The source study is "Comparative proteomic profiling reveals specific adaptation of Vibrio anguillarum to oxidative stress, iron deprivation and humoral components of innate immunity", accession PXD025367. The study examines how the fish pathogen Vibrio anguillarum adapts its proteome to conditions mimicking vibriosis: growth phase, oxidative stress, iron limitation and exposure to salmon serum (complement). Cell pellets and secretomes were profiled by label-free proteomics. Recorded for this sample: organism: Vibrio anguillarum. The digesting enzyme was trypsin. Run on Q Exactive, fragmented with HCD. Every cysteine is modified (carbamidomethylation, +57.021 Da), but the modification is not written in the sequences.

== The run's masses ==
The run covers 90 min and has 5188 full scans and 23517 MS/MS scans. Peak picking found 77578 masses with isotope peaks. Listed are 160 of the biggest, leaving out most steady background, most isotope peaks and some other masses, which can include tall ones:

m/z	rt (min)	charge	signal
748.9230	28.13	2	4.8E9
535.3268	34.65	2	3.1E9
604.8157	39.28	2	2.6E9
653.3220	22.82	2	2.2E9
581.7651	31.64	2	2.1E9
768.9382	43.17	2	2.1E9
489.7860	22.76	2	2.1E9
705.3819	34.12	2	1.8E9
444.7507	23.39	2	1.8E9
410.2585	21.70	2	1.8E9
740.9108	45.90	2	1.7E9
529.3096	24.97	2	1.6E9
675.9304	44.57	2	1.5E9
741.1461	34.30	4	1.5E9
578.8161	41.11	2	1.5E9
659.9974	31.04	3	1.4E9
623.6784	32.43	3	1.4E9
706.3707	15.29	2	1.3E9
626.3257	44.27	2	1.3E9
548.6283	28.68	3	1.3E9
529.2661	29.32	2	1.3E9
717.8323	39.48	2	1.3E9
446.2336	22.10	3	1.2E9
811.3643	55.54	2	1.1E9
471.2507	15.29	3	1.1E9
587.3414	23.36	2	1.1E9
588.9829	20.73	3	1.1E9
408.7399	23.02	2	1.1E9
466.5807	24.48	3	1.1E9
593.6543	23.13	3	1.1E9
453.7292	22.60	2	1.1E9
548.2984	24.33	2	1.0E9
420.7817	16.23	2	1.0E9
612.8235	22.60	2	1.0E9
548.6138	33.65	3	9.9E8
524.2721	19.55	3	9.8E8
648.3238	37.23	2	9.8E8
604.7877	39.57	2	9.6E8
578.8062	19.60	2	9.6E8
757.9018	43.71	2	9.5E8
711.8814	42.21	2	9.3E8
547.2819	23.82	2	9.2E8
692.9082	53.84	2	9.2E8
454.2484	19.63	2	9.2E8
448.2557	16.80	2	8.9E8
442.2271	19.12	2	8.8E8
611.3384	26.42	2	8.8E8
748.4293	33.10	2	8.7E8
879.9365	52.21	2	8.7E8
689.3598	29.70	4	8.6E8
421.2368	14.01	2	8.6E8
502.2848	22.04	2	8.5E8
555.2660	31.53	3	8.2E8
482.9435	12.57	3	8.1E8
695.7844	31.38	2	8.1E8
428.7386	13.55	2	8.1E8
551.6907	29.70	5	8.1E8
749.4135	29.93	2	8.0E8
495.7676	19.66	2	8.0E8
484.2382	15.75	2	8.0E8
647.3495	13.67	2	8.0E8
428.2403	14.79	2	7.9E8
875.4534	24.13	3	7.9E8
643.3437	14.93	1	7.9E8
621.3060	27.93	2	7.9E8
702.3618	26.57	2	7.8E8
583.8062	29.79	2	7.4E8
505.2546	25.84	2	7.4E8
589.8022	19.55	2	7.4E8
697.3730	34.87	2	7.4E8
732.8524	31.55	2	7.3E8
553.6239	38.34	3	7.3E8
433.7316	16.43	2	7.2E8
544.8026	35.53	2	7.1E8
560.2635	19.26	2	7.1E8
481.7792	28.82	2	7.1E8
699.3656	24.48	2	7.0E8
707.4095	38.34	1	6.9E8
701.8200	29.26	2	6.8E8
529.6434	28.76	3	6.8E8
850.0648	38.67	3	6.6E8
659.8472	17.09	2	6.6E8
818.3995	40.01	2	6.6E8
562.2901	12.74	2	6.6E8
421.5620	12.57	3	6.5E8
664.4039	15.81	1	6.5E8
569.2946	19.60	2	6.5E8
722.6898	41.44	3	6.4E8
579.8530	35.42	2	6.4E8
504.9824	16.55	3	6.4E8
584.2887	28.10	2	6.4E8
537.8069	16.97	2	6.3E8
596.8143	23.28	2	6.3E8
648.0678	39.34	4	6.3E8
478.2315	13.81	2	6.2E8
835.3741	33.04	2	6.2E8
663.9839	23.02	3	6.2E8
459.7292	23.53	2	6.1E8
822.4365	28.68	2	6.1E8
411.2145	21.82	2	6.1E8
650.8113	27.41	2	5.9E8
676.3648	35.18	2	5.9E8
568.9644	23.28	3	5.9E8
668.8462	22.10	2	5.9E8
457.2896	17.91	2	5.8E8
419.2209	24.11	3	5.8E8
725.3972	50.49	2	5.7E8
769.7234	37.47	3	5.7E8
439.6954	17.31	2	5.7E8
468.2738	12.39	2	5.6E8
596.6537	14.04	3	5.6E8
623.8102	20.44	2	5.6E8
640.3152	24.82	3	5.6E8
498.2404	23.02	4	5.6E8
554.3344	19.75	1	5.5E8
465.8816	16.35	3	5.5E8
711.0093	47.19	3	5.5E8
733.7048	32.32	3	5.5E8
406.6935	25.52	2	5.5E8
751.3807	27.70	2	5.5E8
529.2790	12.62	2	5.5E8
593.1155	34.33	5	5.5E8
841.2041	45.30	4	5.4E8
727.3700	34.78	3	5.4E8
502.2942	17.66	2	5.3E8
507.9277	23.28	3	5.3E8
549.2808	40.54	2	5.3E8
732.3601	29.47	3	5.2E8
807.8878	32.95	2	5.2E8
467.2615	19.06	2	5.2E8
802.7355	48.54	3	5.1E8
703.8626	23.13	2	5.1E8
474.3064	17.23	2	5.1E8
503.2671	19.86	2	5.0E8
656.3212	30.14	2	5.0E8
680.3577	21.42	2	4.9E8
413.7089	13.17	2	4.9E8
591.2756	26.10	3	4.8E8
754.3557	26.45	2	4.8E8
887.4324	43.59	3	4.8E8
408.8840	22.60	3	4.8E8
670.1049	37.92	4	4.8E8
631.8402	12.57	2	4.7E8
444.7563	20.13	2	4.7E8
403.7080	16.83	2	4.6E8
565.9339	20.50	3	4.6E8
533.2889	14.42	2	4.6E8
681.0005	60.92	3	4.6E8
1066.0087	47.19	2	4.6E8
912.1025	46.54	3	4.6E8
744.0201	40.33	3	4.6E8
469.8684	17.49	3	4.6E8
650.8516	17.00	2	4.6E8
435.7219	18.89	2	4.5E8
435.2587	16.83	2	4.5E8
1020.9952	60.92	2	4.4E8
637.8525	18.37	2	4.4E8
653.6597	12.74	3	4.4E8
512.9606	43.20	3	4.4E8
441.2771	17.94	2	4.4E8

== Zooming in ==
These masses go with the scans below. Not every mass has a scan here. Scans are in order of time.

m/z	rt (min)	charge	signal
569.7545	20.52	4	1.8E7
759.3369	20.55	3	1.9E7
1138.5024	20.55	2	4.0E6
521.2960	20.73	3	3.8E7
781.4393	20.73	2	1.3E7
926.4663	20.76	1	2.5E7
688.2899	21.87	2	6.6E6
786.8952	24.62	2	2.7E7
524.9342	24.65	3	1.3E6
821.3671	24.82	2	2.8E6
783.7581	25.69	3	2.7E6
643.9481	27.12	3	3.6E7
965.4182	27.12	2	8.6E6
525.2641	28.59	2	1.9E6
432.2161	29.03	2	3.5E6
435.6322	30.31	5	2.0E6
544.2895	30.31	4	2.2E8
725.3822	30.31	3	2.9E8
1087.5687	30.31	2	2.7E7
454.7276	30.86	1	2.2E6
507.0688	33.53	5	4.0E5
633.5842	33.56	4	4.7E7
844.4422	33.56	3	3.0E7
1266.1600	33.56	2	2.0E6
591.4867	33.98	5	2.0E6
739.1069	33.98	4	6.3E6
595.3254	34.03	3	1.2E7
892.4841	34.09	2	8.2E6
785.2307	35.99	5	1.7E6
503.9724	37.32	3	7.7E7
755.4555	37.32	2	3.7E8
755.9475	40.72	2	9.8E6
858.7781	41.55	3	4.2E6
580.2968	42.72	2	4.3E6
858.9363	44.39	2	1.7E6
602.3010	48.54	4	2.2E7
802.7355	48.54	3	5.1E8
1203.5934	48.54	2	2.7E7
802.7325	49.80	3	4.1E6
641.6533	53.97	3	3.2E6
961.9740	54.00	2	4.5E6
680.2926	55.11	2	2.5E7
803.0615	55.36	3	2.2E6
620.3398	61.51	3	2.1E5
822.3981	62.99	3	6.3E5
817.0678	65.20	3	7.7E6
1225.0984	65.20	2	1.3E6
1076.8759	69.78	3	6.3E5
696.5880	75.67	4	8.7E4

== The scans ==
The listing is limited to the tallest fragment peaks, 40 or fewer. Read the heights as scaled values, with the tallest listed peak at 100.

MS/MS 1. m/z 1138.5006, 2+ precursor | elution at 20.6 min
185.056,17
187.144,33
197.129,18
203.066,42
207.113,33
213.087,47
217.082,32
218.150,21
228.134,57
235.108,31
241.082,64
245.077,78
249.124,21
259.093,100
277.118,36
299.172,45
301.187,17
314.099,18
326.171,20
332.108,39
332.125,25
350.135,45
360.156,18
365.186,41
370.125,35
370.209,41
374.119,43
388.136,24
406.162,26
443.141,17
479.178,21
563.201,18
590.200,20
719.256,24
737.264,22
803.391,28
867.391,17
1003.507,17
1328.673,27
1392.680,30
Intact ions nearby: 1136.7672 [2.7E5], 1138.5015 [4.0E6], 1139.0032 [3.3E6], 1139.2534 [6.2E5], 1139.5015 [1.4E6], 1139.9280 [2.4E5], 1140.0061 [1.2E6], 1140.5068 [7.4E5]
Annotated peaks: 218.15 y_2; 365.19 y_3; 867.39 y_7; 1392.68 y_12; 235.11 b_2; 350.14 b_3; 479.18 b_4; 737.26 b_6; 301.19 y_3-CH4SO; 803.39 y_7-CH4SO; 1003.51 y_9-CH4SO; 1328.67 y_12-CH4SO; 332.13 b_3-H2O; 719.26 b_6-H2O; 207.11 a_2; 314.10 internal SDE-H2O; 326.17 internal PDL; 332.11 internal SDE; 360.16 internal FPD; 370.13 internal EEE-H2O; 374.12 internal DEE; 388.14 internal EEE; 406.16 internal EEF
Suggested sequence: FSDEEEFPDLSLHNNHM(+15.99)AK
Confidence in the match: probable
Alternatives: nothing close

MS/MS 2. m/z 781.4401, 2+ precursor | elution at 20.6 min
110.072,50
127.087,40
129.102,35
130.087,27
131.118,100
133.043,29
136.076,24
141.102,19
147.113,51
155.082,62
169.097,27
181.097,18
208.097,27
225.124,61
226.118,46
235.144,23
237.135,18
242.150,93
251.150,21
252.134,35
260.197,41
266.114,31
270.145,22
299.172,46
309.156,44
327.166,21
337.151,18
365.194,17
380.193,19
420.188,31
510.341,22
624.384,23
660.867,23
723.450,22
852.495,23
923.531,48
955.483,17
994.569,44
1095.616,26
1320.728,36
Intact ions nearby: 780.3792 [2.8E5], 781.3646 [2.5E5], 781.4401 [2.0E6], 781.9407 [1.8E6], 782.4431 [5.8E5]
Annotated peaks: 147.11 y_1; 260.20 y_2; 510.34 y_4; 624.38 y_5; 723.45 y_6; 852.50 y_7; 923.53 y_8; 994.57 y_9; 1095.62 y_10; 1320.73 y_13; 660.87 y_13++; 242.15 b_2; 299.17 b_3; 129.10 y_1-H2O; 130.09 y_1-NH3; 225.12 b_2-NH3; 127.09 internal GP-CO; 141.10 internal PA-CO; 155.08 internal GP; 169.10 internal PA; 226.12 internal GPA; 251.15 internal HI; 252.13 internal PAT-H2O; 270.15 internal PAT; 327.17 internal GPAT; 365.19 internal NHI; 110.07 imm. H
Suggested sequence: LQGPATAAEVNHILK
Confidence in the match: confident
Alternatives: nothing close

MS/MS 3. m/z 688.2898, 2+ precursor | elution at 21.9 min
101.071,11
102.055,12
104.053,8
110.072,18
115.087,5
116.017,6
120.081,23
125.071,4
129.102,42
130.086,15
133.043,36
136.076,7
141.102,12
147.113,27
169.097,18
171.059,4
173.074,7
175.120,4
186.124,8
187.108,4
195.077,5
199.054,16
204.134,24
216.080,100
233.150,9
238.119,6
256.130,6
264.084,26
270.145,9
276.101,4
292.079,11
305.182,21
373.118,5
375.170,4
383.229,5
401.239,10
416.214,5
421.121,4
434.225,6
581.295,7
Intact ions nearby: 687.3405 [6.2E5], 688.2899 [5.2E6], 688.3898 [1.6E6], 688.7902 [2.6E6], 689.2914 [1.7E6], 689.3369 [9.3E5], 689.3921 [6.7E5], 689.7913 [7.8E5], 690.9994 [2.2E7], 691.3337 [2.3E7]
Annotated peaks: 147.11 y_1; 204.13 y_2; 305.18 y_3; 434.23 y_4; 581.30 y_5; 292.08 b_2; 421.12 b_3; 129.10 y_1-H2O; 130.09 y_1-NH3; 186.12 y_2-H2O; 187.11 y_2-NH3; 416.21 y_4-H2O; 133.04 a_1; 264.08 a_2; 375.17 internal M(+15.99)NL; 102.06 imm. E; 104.05 imm. M; 120.08 imm. F
Suggested sequence: CMEM(+15.99)NLFETGK
Confidence in the match: confident
Alternatives: nothing close

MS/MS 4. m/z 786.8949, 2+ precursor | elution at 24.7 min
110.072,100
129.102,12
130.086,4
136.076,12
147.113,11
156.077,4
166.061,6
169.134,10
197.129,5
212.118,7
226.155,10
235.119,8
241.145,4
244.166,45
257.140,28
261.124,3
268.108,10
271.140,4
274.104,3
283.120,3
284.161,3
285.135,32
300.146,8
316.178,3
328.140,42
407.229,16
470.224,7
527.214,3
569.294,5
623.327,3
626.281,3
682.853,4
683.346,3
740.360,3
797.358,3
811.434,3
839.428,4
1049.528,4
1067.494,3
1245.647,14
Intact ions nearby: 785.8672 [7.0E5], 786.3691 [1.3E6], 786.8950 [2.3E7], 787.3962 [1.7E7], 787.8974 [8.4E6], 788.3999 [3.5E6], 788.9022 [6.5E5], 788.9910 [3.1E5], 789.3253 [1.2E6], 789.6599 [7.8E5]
Annotated peaks: 147.11 y_1; 244.17 y_2; 407.23 y_3; 1049.53 y_10; 1245.65 y_12; 623.33 y_12++; 328.14 b_2; 797.36 b_7; 1067.49 b_10; 129.10 y_1-H2O; 130.09 y_1-NH3; 226.16 y_2-H2O; 682.85 y_13-H2O++; 683.35 y_13-NH3++; 300.15 a_2; 169.13 internal PV-CO; 197.13 internal PV; 235.12 internal HP; 261.12 internal YP; 271.14 internal VNG; 274.10 internal SGE; 284.16 internal PVS; 470.22 internal PVSGE; 569.29 internal PVSGEV; 110.07 imm. H; 136.08 imm. Y
Suggested sequence: (+43.01)-FHPVSGEVNGVYPK
Confidence in the match: probable
Alternatives: nothing close

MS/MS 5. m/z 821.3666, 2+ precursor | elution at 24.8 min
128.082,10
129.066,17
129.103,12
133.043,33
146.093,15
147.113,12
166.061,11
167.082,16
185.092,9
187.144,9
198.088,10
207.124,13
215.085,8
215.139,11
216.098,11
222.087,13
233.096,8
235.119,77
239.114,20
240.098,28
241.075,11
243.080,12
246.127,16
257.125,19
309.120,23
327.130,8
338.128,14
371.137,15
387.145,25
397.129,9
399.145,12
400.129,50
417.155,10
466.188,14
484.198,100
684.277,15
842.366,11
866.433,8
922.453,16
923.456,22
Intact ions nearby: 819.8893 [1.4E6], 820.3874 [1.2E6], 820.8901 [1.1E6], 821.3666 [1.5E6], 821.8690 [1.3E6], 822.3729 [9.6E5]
Annotated peaks: no ion series assigned
Suggested sequence: unidentified

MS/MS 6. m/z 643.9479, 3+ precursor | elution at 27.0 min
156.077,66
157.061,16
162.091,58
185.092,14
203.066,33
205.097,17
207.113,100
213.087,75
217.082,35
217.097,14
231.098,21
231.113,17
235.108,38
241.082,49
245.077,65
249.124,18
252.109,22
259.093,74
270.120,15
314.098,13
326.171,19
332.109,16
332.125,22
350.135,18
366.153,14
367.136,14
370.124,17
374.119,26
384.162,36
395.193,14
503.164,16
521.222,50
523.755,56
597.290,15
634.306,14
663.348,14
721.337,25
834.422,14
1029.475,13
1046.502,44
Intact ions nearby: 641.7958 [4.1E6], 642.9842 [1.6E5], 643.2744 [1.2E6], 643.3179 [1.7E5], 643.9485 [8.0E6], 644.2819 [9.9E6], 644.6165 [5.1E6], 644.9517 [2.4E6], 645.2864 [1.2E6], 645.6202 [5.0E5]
Against scan 1, this peptide measures about 346.16 Da lighter. Shared peaks include that scan's b_2 and b_3. Moved by the same mass: that scan's y_7 to 521.22 (y_4 here), y_12 to 1046.50 (y_9 here).
Annotated peaks: 156.08 y_1; 270.12 y_2; 384.16 y_3; 521.22 y_4; 634.31 y_5; 721.34 y_6; 834.42 y_7; 1046.50 y_9; 523.76 y_9++; 597.29 y_10++; 235.11 b_2; 350.14 b_3; 252.11 y_2-H2O; 366.15 y_3-H2O; 367.14 y_3-NH3; 1029.48 y_9-NH3; 217.10 b_2-H2O; 332.13 b_3-H2O; 207.11 a_2; 185.09 internal PD-CO; 203.07 internal SD; 213.09 internal PD; 217.08 internal DE-CO; 231.10 internal EE-CO; 241.08 internal EE-H2O; 245.08 internal DE; 259.09 internal EE; 314.10 internal SDE-H2O; 326.17 internal PDL; 332.11 internal SDE; 374.12 internal DEE; 503.16 internal DEEE; 663.35 internal PDLSLH
Suggested sequence: FSDEEEFPDLSLHNNH
Confidence in the match: confident
Alternatives: nothing close

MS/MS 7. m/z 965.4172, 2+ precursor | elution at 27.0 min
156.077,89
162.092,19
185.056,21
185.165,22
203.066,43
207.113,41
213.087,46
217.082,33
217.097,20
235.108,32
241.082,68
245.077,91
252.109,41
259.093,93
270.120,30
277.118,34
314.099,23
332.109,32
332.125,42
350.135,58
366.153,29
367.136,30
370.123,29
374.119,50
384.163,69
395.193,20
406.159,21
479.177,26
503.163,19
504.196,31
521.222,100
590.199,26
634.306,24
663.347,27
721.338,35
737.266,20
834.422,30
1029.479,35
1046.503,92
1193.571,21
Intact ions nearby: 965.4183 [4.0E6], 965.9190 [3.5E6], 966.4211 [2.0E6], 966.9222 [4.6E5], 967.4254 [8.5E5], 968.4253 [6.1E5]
Same neutral mass as scan 6, at another charge and at about the same time. Recurring here: scan 6's y_1, y_2, y_3, y_4, y_5, y_6, y_7 and y_9.
Annotated peaks: 156.08 y_1; 270.12 y_2; 384.16 y_3; 521.22 y_4; 634.31 y_5; 721.34 y_6; 834.42 y_7; 1046.50 y_9; 1193.57 y_10; 235.11 b_2; 350.14 b_3; 479.18 b_4; 737.27 b_6; 252.11 y_2-H2O; 366.15 y_3-H2O; 367.14 y_3-NH3; 504.20 y_4-NH3; 1029.48 y_9-NH3; 217.10 b_2-H2O; 332.13 b_3-H2O; 207.11 a_2; 185.06 internal SD-H2O; 203.07 internal SD; 213.09 internal PD; 217.08 internal DE-CO; 241.08 internal EE-H2O; 245.08 internal DE; 259.09 internal EE; 277.12 internal EF; 314.10 internal SDE-H2O; 332.11 internal SDE; 374.12 internal DEE; 406.16 internal EEF; 503.16 internal DEEE; 663.35 internal PDLSLH
Suggested sequence: FSDEEEFPDLSLHNNH
Confidence in the match: confident
Alternatives: nothing close

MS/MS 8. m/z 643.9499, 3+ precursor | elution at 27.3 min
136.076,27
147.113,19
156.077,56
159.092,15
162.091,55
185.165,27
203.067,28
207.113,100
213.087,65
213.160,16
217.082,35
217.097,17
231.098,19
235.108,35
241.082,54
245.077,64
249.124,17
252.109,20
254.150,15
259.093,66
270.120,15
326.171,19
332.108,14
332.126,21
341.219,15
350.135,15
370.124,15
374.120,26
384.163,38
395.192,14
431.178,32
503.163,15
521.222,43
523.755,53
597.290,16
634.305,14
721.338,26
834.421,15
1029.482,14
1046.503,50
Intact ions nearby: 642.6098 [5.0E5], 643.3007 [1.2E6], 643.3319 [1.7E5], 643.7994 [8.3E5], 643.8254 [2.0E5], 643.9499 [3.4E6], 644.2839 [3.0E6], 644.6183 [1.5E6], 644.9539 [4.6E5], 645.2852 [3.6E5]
The same precursor as scan 6 and at about the same time. Shared peaks include scan 6's y_3, y_4, y_5, y_6, y_7, y_9, y_9++ and y_10++.
Annotated peaks: 156.08 y_1; 270.12 y_2; 384.16 y_3; 521.22 y_4; 634.31 y_5; 721.34 y_6; 834.42 y_7; 1046.50 y_9; 523.76 y_9++; 597.29 y_10++; 235.11 b_2; 350.14 b_3; 252.11 y_2-H2O; 1029.48 y_9-NH3; 217.10 b_2-H2O; 332.13 b_3-H2O; 207.11 a_2; 203.07 internal SD; 213.09 internal PD; 217.08 internal DE-CO; 231.10 internal EE-CO; 241.08 internal EE-H2O; 245.08 internal DE; 259.09 internal EE; 326.17 internal PDL; 332.11 internal SDE; 374.12 internal DEE; 503.16 internal DEEE
Suggested sequence: FSDEEEFPDLSLHNNH
Confidence in the match: confident
Alternatives: nothing close

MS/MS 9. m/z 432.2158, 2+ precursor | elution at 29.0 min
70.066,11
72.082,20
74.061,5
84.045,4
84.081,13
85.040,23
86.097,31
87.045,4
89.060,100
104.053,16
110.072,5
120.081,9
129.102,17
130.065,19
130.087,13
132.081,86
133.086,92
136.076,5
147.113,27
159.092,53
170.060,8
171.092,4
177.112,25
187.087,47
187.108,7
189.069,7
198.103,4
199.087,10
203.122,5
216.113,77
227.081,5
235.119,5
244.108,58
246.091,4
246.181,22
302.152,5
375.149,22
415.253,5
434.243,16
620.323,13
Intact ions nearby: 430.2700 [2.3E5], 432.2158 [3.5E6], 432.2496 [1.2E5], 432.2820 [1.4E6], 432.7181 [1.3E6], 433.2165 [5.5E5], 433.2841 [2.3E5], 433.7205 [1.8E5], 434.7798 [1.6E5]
Annotated peaks: 147.11 y_1; 246.18 y_2; 434.24 y_4; 620.32 y_5; 244.11 b_2; 129.10 y_1-H2O; 130.09 y_1-NH3; 302.15 y_5-NH3++; 216.11 a_2; 375.15 internal WGM; 72.08 imm. V; 84.08 imm. K-NH3; 104.05 imm. M; 159.09 imm. W
Suggested sequence: GWWGMVK
Confidence in the match: probable
Alternatives: nothing close

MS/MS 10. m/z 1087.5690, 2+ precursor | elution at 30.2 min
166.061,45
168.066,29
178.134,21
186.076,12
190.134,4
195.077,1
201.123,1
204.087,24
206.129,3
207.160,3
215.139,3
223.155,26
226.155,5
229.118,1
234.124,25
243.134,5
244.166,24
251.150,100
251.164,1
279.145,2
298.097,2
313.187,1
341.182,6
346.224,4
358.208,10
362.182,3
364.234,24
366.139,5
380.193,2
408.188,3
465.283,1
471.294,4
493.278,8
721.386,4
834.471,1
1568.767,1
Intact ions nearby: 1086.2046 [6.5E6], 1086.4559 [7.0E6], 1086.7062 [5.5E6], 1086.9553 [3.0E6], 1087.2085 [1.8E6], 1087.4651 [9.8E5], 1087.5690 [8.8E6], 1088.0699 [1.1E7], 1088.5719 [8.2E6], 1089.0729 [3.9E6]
Annotated peaks: 244.17 y_2; 358.21 y_3; 471.29 y_4; 1568.77 y_13; 251.15 b_2; 364.23 b_3; 493.28 b_4; 721.39 b_6; 834.47 b_7; 226.16 y_2-H2O; 341.18 y_3-NH3; 346.22 b_3-H2O; 223.16 a_2; 465.28 a_4; 201.12 internal LD-CO; 215.14 internal LE-CO; 229.12 internal LD; 243.13 internal LE; 298.10 internal CH; 362.18 internal HLE-H2O; 380.19 internal HLE
Suggested sequence: LHLELDLQETTCHIINPK
Confidence in the match: confident
Alternatives: nothing close

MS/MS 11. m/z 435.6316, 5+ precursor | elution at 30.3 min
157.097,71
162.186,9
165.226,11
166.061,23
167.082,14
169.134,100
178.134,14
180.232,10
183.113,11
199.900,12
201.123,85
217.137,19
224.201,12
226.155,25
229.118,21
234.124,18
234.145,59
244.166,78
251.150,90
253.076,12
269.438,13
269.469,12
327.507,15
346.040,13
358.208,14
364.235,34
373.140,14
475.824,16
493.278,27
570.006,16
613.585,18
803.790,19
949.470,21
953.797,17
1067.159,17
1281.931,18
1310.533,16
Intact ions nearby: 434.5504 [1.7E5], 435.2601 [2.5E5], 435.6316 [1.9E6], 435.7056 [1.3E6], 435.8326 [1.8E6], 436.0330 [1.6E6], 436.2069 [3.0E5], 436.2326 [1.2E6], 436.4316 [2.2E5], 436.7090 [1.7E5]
Same neutral mass as scan 10, at another charge and at about the same time. Recurring here: that scan's b_2, b_3, b_4, y_2 and y_3.
Annotated peaks: 244.17 y_2; 358.21 y_3; 251.15 b_2; 364.24 b_3; 493.28 b_4; 226.16 y_2-H2O
Suggested sequence: LHLELDLQETTCHIINPK
Confidence in the match: probable
Alternatives: nothing close

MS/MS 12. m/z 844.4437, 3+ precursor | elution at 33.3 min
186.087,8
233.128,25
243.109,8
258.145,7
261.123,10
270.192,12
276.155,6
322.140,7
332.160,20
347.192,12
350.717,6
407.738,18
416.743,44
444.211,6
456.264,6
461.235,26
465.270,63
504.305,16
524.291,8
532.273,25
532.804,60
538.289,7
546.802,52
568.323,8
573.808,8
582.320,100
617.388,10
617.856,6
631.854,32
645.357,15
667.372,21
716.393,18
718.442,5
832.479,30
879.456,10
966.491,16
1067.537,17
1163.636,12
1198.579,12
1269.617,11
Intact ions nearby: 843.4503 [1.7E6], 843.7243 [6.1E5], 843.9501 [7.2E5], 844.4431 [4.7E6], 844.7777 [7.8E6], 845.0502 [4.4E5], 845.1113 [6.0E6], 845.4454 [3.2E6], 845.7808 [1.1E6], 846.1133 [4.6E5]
Annotated peaks: 276.16 y_2; 347.19 y_3; 461.24 y_4; 532.27 y_5; 645.36 y_6; 716.39 y_7; 879.46 y_8; 966.49 y_9; 1067.54 y_10; 1198.58 y_11; 1269.62 y_12; 270.19 b_2; 504.31 b_4; 617.39 b_5; 718.44 b_6; 832.48 b_7; 416.74 b_7++; 465.27 b_8++; 546.80 b_9++; 1163.64 b_10; 582.32 b_10++; 631.85 b_11++; 667.37 b_12++; 258.15 y_2-H2O; 444.21 y_4-NH3; 350.72 b_6-H2O++; 407.74 b_7-H2O++; 456.26 b_8-H2O++; 538.29 b_9-NH3++; 573.81 b_10-NH3++; 186.09 internal AN; 233.13 internal PY-CO; 261.12 internal PY; 322.14 internal SYA; 332.16 internal PYA
Suggested sequence: RLPHLTNPYAVAMTSYALANAEK
Confidence in the match: confident
Alternatives: nothing close

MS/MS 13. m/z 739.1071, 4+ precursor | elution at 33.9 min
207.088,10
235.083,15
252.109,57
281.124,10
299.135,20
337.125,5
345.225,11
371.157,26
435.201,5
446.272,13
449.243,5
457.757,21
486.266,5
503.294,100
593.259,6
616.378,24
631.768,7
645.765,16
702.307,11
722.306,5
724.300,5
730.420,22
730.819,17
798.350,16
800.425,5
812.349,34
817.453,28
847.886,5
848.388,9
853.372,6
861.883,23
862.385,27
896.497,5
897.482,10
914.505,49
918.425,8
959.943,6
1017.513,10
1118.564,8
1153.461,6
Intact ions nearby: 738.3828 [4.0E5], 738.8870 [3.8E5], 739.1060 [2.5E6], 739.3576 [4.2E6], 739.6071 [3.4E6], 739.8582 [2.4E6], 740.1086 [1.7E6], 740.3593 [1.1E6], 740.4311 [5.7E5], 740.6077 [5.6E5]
Annotated peaks: 345.23 y_3; 446.27 y_4; 503.29 y_5; 616.38 y_6; 730.42 y_7; 817.45 y_8; 914.51 y_9; 457.76 y_9++; 486.27 y_5-NH3; 800.43 y_8-NH3; 896.50 y_9-H2O; 897.48 y_9-NH3; 449.24 y_9-NH3++; 281.12 internal PSN-H2O; 299.14 internal PSN
Suggested sequence: GWEFMWNEHLGYILTCPSNLGTGLR selected as M+2
Confidence in the match: probable
Alternatives: nothing close

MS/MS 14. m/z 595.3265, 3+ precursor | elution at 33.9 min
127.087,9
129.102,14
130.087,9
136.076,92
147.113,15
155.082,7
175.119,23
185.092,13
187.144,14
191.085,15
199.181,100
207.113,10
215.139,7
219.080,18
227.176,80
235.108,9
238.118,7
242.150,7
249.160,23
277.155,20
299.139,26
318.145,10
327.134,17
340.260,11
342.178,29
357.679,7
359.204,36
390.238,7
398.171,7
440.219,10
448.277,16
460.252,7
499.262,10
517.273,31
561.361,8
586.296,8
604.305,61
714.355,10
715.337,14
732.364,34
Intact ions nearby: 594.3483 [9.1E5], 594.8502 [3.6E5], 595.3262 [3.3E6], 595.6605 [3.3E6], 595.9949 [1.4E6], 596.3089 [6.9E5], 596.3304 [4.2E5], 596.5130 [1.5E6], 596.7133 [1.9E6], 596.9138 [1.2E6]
Annotated peaks: 175.12 y_1; 359.20 y_3; 460.25 y_4; 517.27 y_5; 604.31 y_6; 732.36 y_7; 227.18 b_2; 340.26 b_3; 342.18 y_3-NH3; 499.26 y_5-H2O; 586.30 y_6-H2O; 714.36 y_7-H2O; 715.34 y_7-NH3; 357.68 y_7-H2O++; 199.18 a_2; 185.09 internal PS; 187.14 internal TL-CO; 207.11 internal YA-CO; 215.14 internal TL; 235.11 internal YA; 242.15 internal LQ; 249.16 internal IY-CO; 277.16 internal IY; 299.14 internal YY-CO; 327.13 internal YY; 390.24 internal LIY; 398.17 internal YYA; 440.22 internal IYY; 136.08 imm. Y
Suggested sequence: LLIYYATTLQSGTPSR
Confidence in the match: confident
Alternatives: nothing close

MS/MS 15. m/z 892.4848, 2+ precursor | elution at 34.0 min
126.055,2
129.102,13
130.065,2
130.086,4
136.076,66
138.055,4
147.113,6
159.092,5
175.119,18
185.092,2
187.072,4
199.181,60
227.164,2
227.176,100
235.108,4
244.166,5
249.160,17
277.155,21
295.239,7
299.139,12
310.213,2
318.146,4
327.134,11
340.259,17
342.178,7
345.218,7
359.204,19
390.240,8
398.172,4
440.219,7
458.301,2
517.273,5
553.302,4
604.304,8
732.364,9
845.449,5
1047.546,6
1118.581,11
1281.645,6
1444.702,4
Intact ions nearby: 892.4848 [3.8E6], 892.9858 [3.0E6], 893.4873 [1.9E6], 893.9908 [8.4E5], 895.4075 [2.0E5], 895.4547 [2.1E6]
Same neutral mass as scan 14, in a different charge state and at about the same time. Recurring here: scan 14's b_2, b_3, y_1, y_3, y_5, y_6 and y_7.
Annotated peaks: 175.12 y_1; 359.20 y_3; 517.27 y_5; 604.30 y_6; 732.36 y_7; 845.45 y_8; 1047.55 y_10; 1118.58 y_11; 1281.65 y_12; 1444.70 y_13; 227.18 b_2; 340.26 b_3; 342.18 y_3-NH3; 199.18 a_2; 185.09 internal PS; 235.11 internal YA; 249.16 internal IY-CO; 277.16 internal IY; 299.14 internal YY-CO; 327.13 internal YY; 390.24 internal LIY; 398.17 internal YYA; 440.22 internal IYY; 553.30 internal LIYY; 136.08 imm. Y
Suggested sequence: LLIYYATTLQSGTPSR
Confidence in the match: confident
Alternatives: nothing close

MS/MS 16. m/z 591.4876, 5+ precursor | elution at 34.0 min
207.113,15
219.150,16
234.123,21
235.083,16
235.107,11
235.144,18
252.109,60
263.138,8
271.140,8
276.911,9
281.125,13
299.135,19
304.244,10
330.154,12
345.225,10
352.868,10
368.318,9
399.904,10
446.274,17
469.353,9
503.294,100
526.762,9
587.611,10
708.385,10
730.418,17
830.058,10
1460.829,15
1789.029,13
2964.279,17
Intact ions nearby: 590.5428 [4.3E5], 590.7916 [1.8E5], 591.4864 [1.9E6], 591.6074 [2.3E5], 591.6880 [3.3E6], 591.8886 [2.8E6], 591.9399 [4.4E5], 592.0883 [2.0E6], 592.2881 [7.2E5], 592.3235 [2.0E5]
Annotated peaks: 345.23 y_3; 446.27 y_4; 503.29 y_5; 730.42 y_7; 281.13 internal PSN-H2O; 299.14 internal PSN
Suggested sequence: GWEFMWNEHLGYILTCPSNLGTGLR selected as M+2
Confidence in the match: possible
Alternatives: nothing close

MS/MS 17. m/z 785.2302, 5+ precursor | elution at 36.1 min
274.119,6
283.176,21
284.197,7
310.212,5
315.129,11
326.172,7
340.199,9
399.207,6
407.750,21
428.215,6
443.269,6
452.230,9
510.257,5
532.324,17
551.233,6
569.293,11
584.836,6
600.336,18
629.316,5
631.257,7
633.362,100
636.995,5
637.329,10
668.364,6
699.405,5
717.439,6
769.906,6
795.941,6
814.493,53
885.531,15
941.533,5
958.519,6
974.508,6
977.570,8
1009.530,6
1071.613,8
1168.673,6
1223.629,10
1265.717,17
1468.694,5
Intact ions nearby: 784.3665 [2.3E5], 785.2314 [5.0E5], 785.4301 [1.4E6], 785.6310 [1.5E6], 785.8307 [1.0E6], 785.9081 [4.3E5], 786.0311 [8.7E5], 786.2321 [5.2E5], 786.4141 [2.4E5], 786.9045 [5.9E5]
Annotated peaks: 532.32 y_4; 717.44 y_6; 814.49 y_7; 407.75 y_7++; 885.53 y_8; 443.27 y_8++; 1071.61 y_9; 1168.67 y_10; 584.84 y_10++; 1265.72 y_11; 633.36 y_11++; 795.94 y_14++; 284.20 b_3; 668.36 b_14++; 958.52 y_17-NH3++; 510.26 b_5-NH3; 283.18 internal PGK; 310.21 internal PVL; 315.13 internal AEN; 326.17 internal DPI; 340.20 internal GPGK; 428.22 internal LAEN; 452.23 internal PPWA; 631.26 internal PSTETD
Suggested sequence: VLAENLAGPGKPSTETDPVLVKDPIDPPWAPGKPFIR
Confidence in the match: probable
Alternatives: nothing close

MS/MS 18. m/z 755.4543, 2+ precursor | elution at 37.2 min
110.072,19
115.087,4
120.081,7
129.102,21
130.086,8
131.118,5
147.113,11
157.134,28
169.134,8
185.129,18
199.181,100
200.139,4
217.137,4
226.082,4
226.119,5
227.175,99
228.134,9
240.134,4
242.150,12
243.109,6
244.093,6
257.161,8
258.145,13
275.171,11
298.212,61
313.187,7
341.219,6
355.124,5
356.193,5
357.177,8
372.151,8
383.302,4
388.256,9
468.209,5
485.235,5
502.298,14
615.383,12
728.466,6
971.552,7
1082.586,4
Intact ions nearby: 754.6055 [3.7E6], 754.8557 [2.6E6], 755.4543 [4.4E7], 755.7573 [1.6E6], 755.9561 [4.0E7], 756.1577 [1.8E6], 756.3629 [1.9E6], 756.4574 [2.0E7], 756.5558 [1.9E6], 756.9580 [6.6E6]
Annotated peaks: 147.11 y_1; 275.17 y_2; 388.26 y_3; 502.30 y_4; 615.38 y_5; 728.47 y_6; 971.55 y_8; 227.18 b_2; 298.21 b_3; 129.10 y_1-H2O; 130.09 y_1-NH3; 257.16 y_2-H2O; 258.15 y_2-NH3; 1082.59 y_9-NH3; 199.18 a_2; 157.13 internal IA-CO; 185.13 internal IA; 200.14 internal LN-CO; 226.08 internal NE-H2O; 228.13 internal LN; 242.15 internal IQ; 243.11 internal QN; 244.09 internal NE; 313.19 internal AIQ; 341.22 internal ILN; 356.19 internal IQN; 357.18 internal NEI; 372.15 internal QNE; 485.24 internal IQNE
Suggested sequence: IIAIQNEILNLQK
Confidence in the match: confident
Alternatives: nothing close

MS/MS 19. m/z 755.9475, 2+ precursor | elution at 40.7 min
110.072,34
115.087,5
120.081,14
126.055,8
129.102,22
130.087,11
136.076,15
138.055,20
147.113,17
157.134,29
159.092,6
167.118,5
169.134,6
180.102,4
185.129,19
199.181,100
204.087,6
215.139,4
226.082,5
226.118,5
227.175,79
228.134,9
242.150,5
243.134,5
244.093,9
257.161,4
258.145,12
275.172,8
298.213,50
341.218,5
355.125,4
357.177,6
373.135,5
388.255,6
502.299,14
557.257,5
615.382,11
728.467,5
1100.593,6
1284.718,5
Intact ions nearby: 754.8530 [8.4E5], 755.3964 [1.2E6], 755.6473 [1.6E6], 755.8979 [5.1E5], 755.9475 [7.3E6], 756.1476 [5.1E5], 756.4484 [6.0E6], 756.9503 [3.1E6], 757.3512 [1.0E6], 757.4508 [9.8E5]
Against scan 18, this peptide measures about 0.99 Da heavier. The peaks in common include scan 18's b_2, b_3, y_1, y_2, y_3, y_4, y_5 and y_6.
Annotated peaks: 147.11 y_1; 275.17 y_2; 388.26 y_3; 502.30 y_4; 615.38 y_5; 728.47 y_6; 1100.59 y_9; 1284.72 y_11; 227.18 b_2; 298.21 b_3; 129.10 y_1-H2O; 130.09 y_1-NH3; 257.16 y_2-H2O; 258.15 y_2-NH3; 199.18 a_2; 157.13 internal IA-CO; 185.13 internal IA; 215.14 internal IQ(+0.98)-CO; 228.13 internal LN; 242.15 internal LQ; 243.13 internal IQ(+0.98); 244.09 internal Q(+0.98)N; 341.22 internal ILN; 355.13 internal Q(+0.98)NE-H2O; 357.18 internal IQ(+0.98)N; 373.14 internal Q(+0.98)NE
Suggested sequence: IIAIQ(+0.98)NEILNLQK
Confidence in the match: possible
Alternatives: IIAIQN(+0.98)EILNLQK (unlikely)
The doubt is over which residue is modified.

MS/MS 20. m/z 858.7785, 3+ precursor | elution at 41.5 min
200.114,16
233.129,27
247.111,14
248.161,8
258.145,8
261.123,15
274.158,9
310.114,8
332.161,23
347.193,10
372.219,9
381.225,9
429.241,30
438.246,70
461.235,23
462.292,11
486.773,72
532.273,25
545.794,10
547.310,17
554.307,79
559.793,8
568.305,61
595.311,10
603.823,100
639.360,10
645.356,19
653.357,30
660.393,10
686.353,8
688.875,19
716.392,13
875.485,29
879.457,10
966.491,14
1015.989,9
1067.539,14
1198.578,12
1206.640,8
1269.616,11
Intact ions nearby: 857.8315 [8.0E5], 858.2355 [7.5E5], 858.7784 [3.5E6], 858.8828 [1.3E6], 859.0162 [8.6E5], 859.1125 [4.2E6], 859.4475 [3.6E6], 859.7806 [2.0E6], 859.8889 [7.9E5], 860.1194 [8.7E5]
Compared with scan 12, this peptide measures about 43.00 Da heavier. Recurring here: that scan's y_5, y_6, y_7, y_8, y_9, y_10, y_11 and y_12. Shifted by that mass, divided by the ion's charge: scan 12's b_4 to 547.31, b_5 to 660.39, b_7 to 875.49, b_7++ to 438.25, b_8++ to 486.77.
Annotated peaks: 347.19 y_3; 461.24 y_4; 532.27 y_5; 645.36 y_6; 716.39 y_7; 879.46 y_8; 966.49 y_9; 1067.54 y_10; 1198.58 y_11; 1269.62 y_12; 200.11 b_1; 547.31 b_4; 274.16 b_4++; 660.39 b_5; 381.23 b_6++; 875.49 b_7; 438.25 b_7++; 486.77 b_8++; 568.31 b_9++; 1206.64 b_10; 603.82 b_10++; 653.36 b_11++; 688.88 b_12++; 258.15 y_2-H2O; 372.22 b_6-H2O++; 429.24 b_7-H2O++; 559.79 b_9-NH3++; 595.31 b_10-NH3++; 233.13 internal PY-CO; 261.12 internal PY; 332.16 internal PYA
Suggested sequence: (+43.01)-RLPHLTNPYAVAMTSYALANAEK
Confidence in the match: likely
Alternatives: nothing close

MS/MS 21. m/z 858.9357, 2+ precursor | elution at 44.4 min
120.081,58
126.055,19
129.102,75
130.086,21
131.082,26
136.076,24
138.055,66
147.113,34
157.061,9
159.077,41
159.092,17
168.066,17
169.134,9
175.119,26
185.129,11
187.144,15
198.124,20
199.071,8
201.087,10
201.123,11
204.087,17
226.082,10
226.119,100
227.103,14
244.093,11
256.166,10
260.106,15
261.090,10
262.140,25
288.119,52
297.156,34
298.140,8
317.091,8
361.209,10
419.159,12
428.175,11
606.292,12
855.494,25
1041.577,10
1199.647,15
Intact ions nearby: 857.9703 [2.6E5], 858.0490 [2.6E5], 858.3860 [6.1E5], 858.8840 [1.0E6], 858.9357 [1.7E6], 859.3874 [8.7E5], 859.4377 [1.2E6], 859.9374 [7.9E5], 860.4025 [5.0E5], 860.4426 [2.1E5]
Annotated peaks: 175.12 y_1; 855.49 y_7; 1041.58 y_8; 1199.65 y_10; 159.08 b_2; 288.12 b_3; 419.16 b_4; 131.08 a_2; 159.09 imm. W
Suggested sequence: SAEMVSAWPEELIVR
Confidence in the match: confident
Alternatives: nothing close

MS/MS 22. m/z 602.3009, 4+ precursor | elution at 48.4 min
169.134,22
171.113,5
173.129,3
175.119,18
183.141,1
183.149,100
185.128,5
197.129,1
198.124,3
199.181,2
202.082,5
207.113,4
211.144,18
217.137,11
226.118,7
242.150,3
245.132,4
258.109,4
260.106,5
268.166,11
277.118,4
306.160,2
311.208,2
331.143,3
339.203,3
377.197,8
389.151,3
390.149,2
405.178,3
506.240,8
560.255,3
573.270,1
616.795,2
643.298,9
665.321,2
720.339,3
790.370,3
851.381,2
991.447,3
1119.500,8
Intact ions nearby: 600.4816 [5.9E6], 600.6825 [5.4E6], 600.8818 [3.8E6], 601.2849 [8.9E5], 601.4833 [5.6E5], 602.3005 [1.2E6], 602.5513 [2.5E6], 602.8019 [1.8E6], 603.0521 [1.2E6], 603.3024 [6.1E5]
Annotated peaks: 175.12 y_1; 306.16 y_2; 377.20 y_3; 506.24 y_4; 643.30 y_5; 790.37 y_6; 991.45 y_8; 1119.50 y_10; 560.26 y_10++; 616.80 y_11++; 665.32 y_12++; 185.13 b_2; 573.27 b_5; 720.34 b_6; 851.38 b_7; 242.15 internal IGA; 268.17 internal PIG; 331.14 internal AMQ; 339.20 internal PIGA; 389.15 internal MQE; 405.18 internal QEF
Suggested sequence: LAMQEFMILPIGASNFHEAMR
Confidence in the match: confident
Alternatives: nothing close

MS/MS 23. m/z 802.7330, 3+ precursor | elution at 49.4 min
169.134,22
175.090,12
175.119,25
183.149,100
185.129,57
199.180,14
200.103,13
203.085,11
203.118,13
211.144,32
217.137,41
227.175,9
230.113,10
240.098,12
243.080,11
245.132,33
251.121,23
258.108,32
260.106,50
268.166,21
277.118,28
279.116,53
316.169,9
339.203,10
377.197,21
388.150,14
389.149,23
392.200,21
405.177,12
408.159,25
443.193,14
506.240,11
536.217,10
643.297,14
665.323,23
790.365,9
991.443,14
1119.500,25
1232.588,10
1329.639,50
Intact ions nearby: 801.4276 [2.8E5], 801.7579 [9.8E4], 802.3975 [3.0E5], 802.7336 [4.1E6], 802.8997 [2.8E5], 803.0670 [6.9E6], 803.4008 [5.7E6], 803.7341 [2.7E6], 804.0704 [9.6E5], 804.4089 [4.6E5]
The same neutral mass as scan 22, at another charge. Recurring here: scan 22's y_1, y_3, y_4, y_5, y_6, y_8, y_10 and y_12++.
Annotated peaks: 175.12 y_1; 377.20 y_3; 506.24 y_4; 643.30 y_5; 790.37 y_6; 991.44 y_8; 1119.50 y_10; 1232.59 y_11; 1329.64 y_12; 665.32 y_12++; 185.13 b_2; 316.17 b_3; 268.17 internal PIG; 339.20 internal PIGA; 389.15 internal MQE; 392.20 internal FMI; 405.18 internal QEF; 408.16 internal EFM; 536.22 internal MQEF
Suggested sequence: LAMQEFMILPIGASNFHEAMR
Confidence in the match: confident
Alternatives: nothing close

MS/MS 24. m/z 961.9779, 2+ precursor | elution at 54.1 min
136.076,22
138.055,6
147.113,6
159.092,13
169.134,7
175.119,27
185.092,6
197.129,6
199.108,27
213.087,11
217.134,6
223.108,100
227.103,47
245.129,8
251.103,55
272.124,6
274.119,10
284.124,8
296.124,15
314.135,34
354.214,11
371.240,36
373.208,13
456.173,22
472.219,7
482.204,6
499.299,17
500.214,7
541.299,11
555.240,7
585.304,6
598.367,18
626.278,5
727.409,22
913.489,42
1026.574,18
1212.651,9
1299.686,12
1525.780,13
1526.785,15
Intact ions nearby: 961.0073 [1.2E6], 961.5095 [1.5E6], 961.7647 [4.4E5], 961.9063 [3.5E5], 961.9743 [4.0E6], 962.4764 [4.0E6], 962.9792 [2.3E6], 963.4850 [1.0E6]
Annotated peaks: 175.12 y_1; 371.24 y_3; 499.30 y_4; 598.37 y_5; 727.41 y_6; 913.49 y_7; 1026.57 y_8; 1212.65 y_9; 1299.69 y_10; 1525.78 y_12; 251.10 b_2; 354.21 y_3-NH3; 223.11 a_2; 169.13 internal PV-CO; 197.13 internal PV; 199.11 internal PE-CO; 217.13 internal FP-CO; 227.10 internal PE; 245.13 internal FP; 274.12 internal SW; 296.12 internal PES-H2O; 314.14 internal PES; 500.21 internal PESW; 136.08 imm. Y; 159.09 imm. W; 1526.79 y_12 isotope
Suggested sequence: SYFPESWLWEVQPVR
Confidence in the match: confident
Alternatives: nothing close

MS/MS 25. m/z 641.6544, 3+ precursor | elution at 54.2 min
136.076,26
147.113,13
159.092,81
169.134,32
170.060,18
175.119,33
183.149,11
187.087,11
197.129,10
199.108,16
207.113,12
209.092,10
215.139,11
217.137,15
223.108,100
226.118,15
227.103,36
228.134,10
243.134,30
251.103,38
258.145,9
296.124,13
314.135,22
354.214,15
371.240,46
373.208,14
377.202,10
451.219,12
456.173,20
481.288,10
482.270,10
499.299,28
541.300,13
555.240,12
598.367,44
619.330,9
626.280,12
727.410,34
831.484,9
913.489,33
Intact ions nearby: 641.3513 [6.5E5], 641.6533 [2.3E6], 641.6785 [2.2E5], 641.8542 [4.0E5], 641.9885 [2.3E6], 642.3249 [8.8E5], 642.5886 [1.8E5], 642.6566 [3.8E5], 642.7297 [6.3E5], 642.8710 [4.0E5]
The same neutral mass as scan 24, at another charge and at about the same time. Recurring here: that scan's b_2, y_1, y_3, y_4, y_5, y_6 and y_7.
Annotated peaks: 175.12 y_1; 371.24 y_3; 499.30 y_4; 598.37 y_5; 727.41 y_6; 913.49 y_7; 251.10 b_2; 354.21 y_3-NH3; 481.29 y_4-H2O; 482.27 y_4-NH3; 223.11 a_2; 169.13 internal PV-CO; 197.13 internal PV; 199.11 internal PE-CO; 209.09 internal PE-H2O; 226.12 internal QP; 227.10 internal PE; 228.13 internal VQ; 296.12 internal PES-H2O; 314.14 internal PES; 136.08 imm. Y; 159.09 imm. W
Suggested sequence: SYFPESWLWEVQPVR
Confidence in the match: confident
Alternatives: nothing close

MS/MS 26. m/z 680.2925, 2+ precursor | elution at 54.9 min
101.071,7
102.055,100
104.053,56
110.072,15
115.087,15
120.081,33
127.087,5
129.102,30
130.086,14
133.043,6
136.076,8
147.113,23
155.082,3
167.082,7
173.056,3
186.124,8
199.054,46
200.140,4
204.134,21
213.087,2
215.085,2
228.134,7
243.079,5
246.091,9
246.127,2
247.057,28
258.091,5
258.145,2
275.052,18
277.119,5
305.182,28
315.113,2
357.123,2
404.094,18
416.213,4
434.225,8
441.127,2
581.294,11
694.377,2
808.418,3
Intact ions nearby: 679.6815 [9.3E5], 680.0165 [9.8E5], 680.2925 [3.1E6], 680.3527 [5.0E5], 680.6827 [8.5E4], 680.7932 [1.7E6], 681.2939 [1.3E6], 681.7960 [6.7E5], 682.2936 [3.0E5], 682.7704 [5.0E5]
Relative to scan 3, the neutral mass is about 15.99 Da lighter. Shared peaks include scan 3's y_1, y_2, y_3, y_4 and y_5.
Annotated peaks: 147.11 y_1; 204.13 y_2; 305.18 y_3; 434.23 y_4; 581.29 y_5; 694.38 y_6; 808.42 y_7; 129.10 y_1-H2O; 130.09 y_1-NH3; 186.12 y_2-H2O; 416.21 y_4-H2O; 133.04 a_1; 102.06 imm. E; 104.05 imm. M; 120.08 imm. F
Suggested sequence: CMEMNLFETGK
Confidence in the match: confident
Alternatives: nothing close

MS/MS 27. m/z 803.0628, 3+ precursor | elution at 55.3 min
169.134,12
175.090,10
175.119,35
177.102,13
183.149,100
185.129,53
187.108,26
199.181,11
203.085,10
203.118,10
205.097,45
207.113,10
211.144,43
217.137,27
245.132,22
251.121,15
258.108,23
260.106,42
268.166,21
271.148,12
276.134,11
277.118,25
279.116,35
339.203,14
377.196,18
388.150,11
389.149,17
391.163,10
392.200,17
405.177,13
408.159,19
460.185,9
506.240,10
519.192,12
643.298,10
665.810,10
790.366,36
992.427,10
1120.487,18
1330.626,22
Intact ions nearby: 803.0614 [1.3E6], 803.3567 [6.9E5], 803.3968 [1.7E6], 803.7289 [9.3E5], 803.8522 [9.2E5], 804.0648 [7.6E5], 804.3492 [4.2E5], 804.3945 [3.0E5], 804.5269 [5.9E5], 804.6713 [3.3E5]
Compared with scan 23, the neutral mass is about 0.99 Da heavier. Shared peaks include scan 23's b_2, y_1, y_3, y_4, y_5 and y_6. Moved by the same mass, divided by the ion's charge: that scan's y_8 to 992.43, y_10 to 1120.49, y_12 to 1330.63, y_12++ to 665.81.
Annotated peaks: 175.12 y_1; 377.20 y_3; 506.24 y_4; 643.30 y_5; 790.37 y_6; 992.43 y_8; 1120.49 y_10; 1330.63 y_12; 665.81 y_12++; 185.13 b_2; 268.17 internal PIG; 339.20 internal PIGA; 389.15 internal MQE; 392.20 internal FMI; 405.18 internal QEF; 408.16 internal EFM; 460.19 internal AMQE
Suggested sequence: LAMQEFMILPIGASN(+0.98)FHEAMR
Confidence in the match: probable
Alternatives: nothing close

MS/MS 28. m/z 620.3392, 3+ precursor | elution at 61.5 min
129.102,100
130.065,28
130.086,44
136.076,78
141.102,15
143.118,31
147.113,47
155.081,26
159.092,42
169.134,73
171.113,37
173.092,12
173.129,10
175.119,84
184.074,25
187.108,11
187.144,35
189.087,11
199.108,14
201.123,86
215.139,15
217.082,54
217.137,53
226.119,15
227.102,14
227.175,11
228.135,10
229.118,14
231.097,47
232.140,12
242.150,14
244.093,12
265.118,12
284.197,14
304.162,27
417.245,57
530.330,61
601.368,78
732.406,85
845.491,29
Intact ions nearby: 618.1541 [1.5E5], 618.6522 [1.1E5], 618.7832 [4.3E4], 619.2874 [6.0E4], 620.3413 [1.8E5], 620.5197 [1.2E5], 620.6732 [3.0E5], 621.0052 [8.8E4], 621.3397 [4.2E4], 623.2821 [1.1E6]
Annotated peaks: 175.12 y_1; 304.16 y_2; 417.25 y_3; 530.33 y_4; 601.37 y_5; 732.41 y_6; 845.49 y_7; 171.11 b_2; 284.20 b_3; 143.12 a_2; 228.14 internal AVG; 242.15 internal GLA
Suggested sequence: LGLAVGDDTATIMALLER
Confidence in the match: confident
Alternatives: nothing close

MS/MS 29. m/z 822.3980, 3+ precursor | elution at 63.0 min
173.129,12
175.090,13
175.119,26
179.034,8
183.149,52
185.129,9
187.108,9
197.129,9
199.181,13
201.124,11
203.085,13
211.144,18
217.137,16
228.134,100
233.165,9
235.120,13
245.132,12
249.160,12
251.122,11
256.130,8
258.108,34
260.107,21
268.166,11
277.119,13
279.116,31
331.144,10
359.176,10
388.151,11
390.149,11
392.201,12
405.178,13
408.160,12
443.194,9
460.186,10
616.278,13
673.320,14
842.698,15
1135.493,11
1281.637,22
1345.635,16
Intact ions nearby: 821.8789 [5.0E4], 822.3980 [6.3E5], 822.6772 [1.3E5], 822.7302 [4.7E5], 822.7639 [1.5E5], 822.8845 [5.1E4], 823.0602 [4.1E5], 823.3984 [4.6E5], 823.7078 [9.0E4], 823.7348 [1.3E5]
Annotated peaks: 175.12 y_1; 1135.49 y_10; 1345.64 y_12; 673.32 y_12++; 228.13 b_2; 359.18 b_3; 616.28 b_5; 1281.64 y_12-CH4SO; 268.17 internal PIG; 331.14 internal AMQ; 390.15 internal EFM-H2O; 392.20 internal FMI; 405.18 internal QEF; 408.16 internal EFM; 460.19 internal AMQE
Suggested sequence: (+43.01)-LAMQEFMILPIGASNFHEAM(+15.99)R
Confidence in the match: possible
Alternatives: nothing close

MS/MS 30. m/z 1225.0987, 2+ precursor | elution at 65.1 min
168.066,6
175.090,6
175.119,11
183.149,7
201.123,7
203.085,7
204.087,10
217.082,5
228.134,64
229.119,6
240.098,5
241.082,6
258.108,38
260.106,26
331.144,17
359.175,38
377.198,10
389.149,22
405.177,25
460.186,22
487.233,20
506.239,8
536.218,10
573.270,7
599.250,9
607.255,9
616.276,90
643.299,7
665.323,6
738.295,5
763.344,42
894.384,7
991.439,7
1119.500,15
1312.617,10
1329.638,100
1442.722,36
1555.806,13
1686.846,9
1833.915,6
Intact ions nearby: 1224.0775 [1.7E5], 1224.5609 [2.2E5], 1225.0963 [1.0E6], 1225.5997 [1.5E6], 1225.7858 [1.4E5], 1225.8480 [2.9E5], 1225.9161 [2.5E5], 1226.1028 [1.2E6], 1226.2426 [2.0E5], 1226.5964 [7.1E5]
Compared with scan 23, this peptide measures about 43.01 Da heavier. Recurring here: scan 23's y_1, y_3, y_4, y_5, y_8, y_10, y_12 and y_12++. Moved by the same mass: that scan's b_2 to 228.13, b_3 to 359.18.
Annotated peaks: 175.12 y_1; 377.20 y_3; 506.24 y_4; 643.30 y_5; 991.44 y_8; 1119.50 y_10; 1329.64 y_12; 665.32 y_12++; 1442.72 y_13; 1555.81 y_14; 1686.85 y_15; 1833.92 y_16; 228.13 b_2; 359.18 b_3; 487.23 b_4; 616.28 b_5; 763.34 b_6; 894.38 b_7; 1312.62 y_12-NH3; 599.25 b_5-NH3; 175.09 internal AM-CO; 203.09 internal AM; 240.10 internal QE-H2O; 258.11 internal QE; 260.11 internal MQ; 331.14 internal AMQ; 389.15 internal MQE; 405.18 internal QEF; 460.19 internal AMQE; 536.22 internal MQEF
Suggested sequence: (+43.01)-LAMQEFMILPIGASNFHEAMR
Confidence in the match: probable
Alternatives: nothing close

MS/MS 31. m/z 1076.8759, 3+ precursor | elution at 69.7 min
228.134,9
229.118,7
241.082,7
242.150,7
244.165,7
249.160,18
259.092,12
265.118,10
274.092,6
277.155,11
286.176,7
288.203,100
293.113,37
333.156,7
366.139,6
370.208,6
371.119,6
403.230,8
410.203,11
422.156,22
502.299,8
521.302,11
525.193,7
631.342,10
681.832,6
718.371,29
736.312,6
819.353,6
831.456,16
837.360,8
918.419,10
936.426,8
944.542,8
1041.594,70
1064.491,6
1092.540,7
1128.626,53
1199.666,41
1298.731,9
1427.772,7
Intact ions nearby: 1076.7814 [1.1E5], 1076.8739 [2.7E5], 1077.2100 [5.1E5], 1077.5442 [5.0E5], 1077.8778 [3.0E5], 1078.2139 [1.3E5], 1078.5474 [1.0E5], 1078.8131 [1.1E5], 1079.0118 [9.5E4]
Annotated peaks: 288.20 y_2; 403.23 y_3; 502.30 y_4; 631.34 y_5; 718.37 y_6; 831.46 y_7; 944.54 y_8; 1041.59 y_9; 521.30 y_9++; 1128.63 y_10; 1199.67 y_11; 1298.73 y_12; 1427.77 y_13; 277.16 b_2; 736.31 b_7; 837.36 b_8; 936.43 b_9; 1064.49 b_10; 819.35 b_8-H2O; 918.42 b_9-H2O; 249.16 a_2; 228.13 internal VQ; 229.12 internal EV; 241.08 internal EE-H2O; 242.15 internal QL; 259.09 internal EE; 265.12 internal YE-CO; 293.11 internal YE; 333.16 internal QGF; 370.21 internal QLQ; 422.16 internal YEE
Suggested sequence: IYEGSDATVQLQGFYEEVASPLLSEVDLR
Confidence in the match: confident
Alternatives: nothing close

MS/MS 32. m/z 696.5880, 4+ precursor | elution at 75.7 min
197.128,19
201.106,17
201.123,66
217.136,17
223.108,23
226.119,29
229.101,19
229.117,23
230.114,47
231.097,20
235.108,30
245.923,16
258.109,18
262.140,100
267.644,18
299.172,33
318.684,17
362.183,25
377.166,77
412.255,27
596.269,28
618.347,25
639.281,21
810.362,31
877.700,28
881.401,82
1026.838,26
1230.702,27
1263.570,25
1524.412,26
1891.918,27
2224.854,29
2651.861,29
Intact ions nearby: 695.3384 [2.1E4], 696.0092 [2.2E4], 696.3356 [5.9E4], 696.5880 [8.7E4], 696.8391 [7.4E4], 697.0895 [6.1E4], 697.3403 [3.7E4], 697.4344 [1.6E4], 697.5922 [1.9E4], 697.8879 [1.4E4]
Annotated peaks: no ion series assigned
Suggested sequence: no peptide assigned

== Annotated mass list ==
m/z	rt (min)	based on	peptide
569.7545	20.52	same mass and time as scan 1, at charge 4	FSDEEEFPDLSLHNNHM(+15.99)AK
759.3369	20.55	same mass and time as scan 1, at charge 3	FSDEEEFPDLSLHNNHM(+15.99)AK
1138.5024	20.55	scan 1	FSDEEEFPDLSLHNNHM(+15.99)AK
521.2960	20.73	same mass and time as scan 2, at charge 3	LQGPATAAEVNHILK
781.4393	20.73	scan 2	LQGPATAAEVNHILK
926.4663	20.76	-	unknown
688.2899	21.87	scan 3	CMEM(+15.99)NLFETGK
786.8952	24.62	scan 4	(+43.01)-FHPVSGEVNGVYPK
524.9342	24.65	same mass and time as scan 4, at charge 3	(+43.01)-FHPVSGEVNGVYPK
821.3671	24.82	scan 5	unknown
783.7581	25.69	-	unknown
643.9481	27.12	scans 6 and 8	FSDEEEFPDLSLHNNH
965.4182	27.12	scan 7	FSDEEEFPDLSLHNNH
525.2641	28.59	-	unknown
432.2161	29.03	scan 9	GWWGMVK
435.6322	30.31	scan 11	LHLELDLQETTCHIINPK
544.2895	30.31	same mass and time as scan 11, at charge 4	LHLELDLQETTCHIINPK
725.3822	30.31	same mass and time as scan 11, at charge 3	LHLELDLQETTCHIINPK
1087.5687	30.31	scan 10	LHLELDLQETTCHIINPK
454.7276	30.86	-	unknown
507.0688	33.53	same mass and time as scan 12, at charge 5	RLPHLTNPYAVAMTSYALANAEK
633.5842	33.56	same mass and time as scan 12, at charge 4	RLPHLTNPYAVAMTSYALANAEK
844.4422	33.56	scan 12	RLPHLTNPYAVAMTSYALANAEK
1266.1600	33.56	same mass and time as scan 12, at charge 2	RLPHLTNPYAVAMTSYALANAEK
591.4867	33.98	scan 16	GWEFMWNEHLGYILTCPSNLGTGLR selected as M+2 (uncertain)
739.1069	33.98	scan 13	GWEFMWNEHLGYILTCPSNLGTGLR selected as M+2
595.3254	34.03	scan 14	LLIYYATTLQSGTPSR
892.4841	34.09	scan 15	LLIYYATTLQSGTPSR
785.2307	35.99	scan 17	VLAENLAGPGKPSTETDPVLVKDPIDPPWAPGKPFIR
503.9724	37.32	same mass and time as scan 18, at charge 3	IIAIQNEILNLQK
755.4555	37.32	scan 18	IIAIQNEILNLQK
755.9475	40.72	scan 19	IIAIQ(+0.98)NEILNLQK (site uncertain)
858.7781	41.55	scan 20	(+43.01)-RLPHLTNPYAVAMTSYALANAEK (uncertain)
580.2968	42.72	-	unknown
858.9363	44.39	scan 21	SAEMVSAWPEELIVR
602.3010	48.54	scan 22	LAMQEFMILPIGASNFHEAMR
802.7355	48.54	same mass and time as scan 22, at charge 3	LAMQEFMILPIGASNFHEAMR
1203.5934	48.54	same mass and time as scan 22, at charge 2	LAMQEFMILPIGASNFHEAMR
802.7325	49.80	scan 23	LAMQEFMILPIGASNFHEAMR
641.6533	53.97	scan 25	SYFPESWLWEVQPVR
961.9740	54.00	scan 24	SYFPESWLWEVQPVR
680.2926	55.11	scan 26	CMEMNLFETGK
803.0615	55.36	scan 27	LAMQEFMILPIGASN(+0.98)FHEAMR
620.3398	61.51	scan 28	LGLAVGDDTATIMALLER
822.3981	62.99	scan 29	(+43.01)-LAMQEFMILPIGASNFHEAM(+15.99)R (only a guess)
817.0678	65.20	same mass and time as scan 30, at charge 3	(+43.01)-LAMQEFMILPIGASNFHEAMR
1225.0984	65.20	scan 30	(+43.01)-LAMQEFMILPIGASNFHEAMR
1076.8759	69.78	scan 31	IYEGSDATVQLQGFYEEVASPLLSEVDLR
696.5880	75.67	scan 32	unknown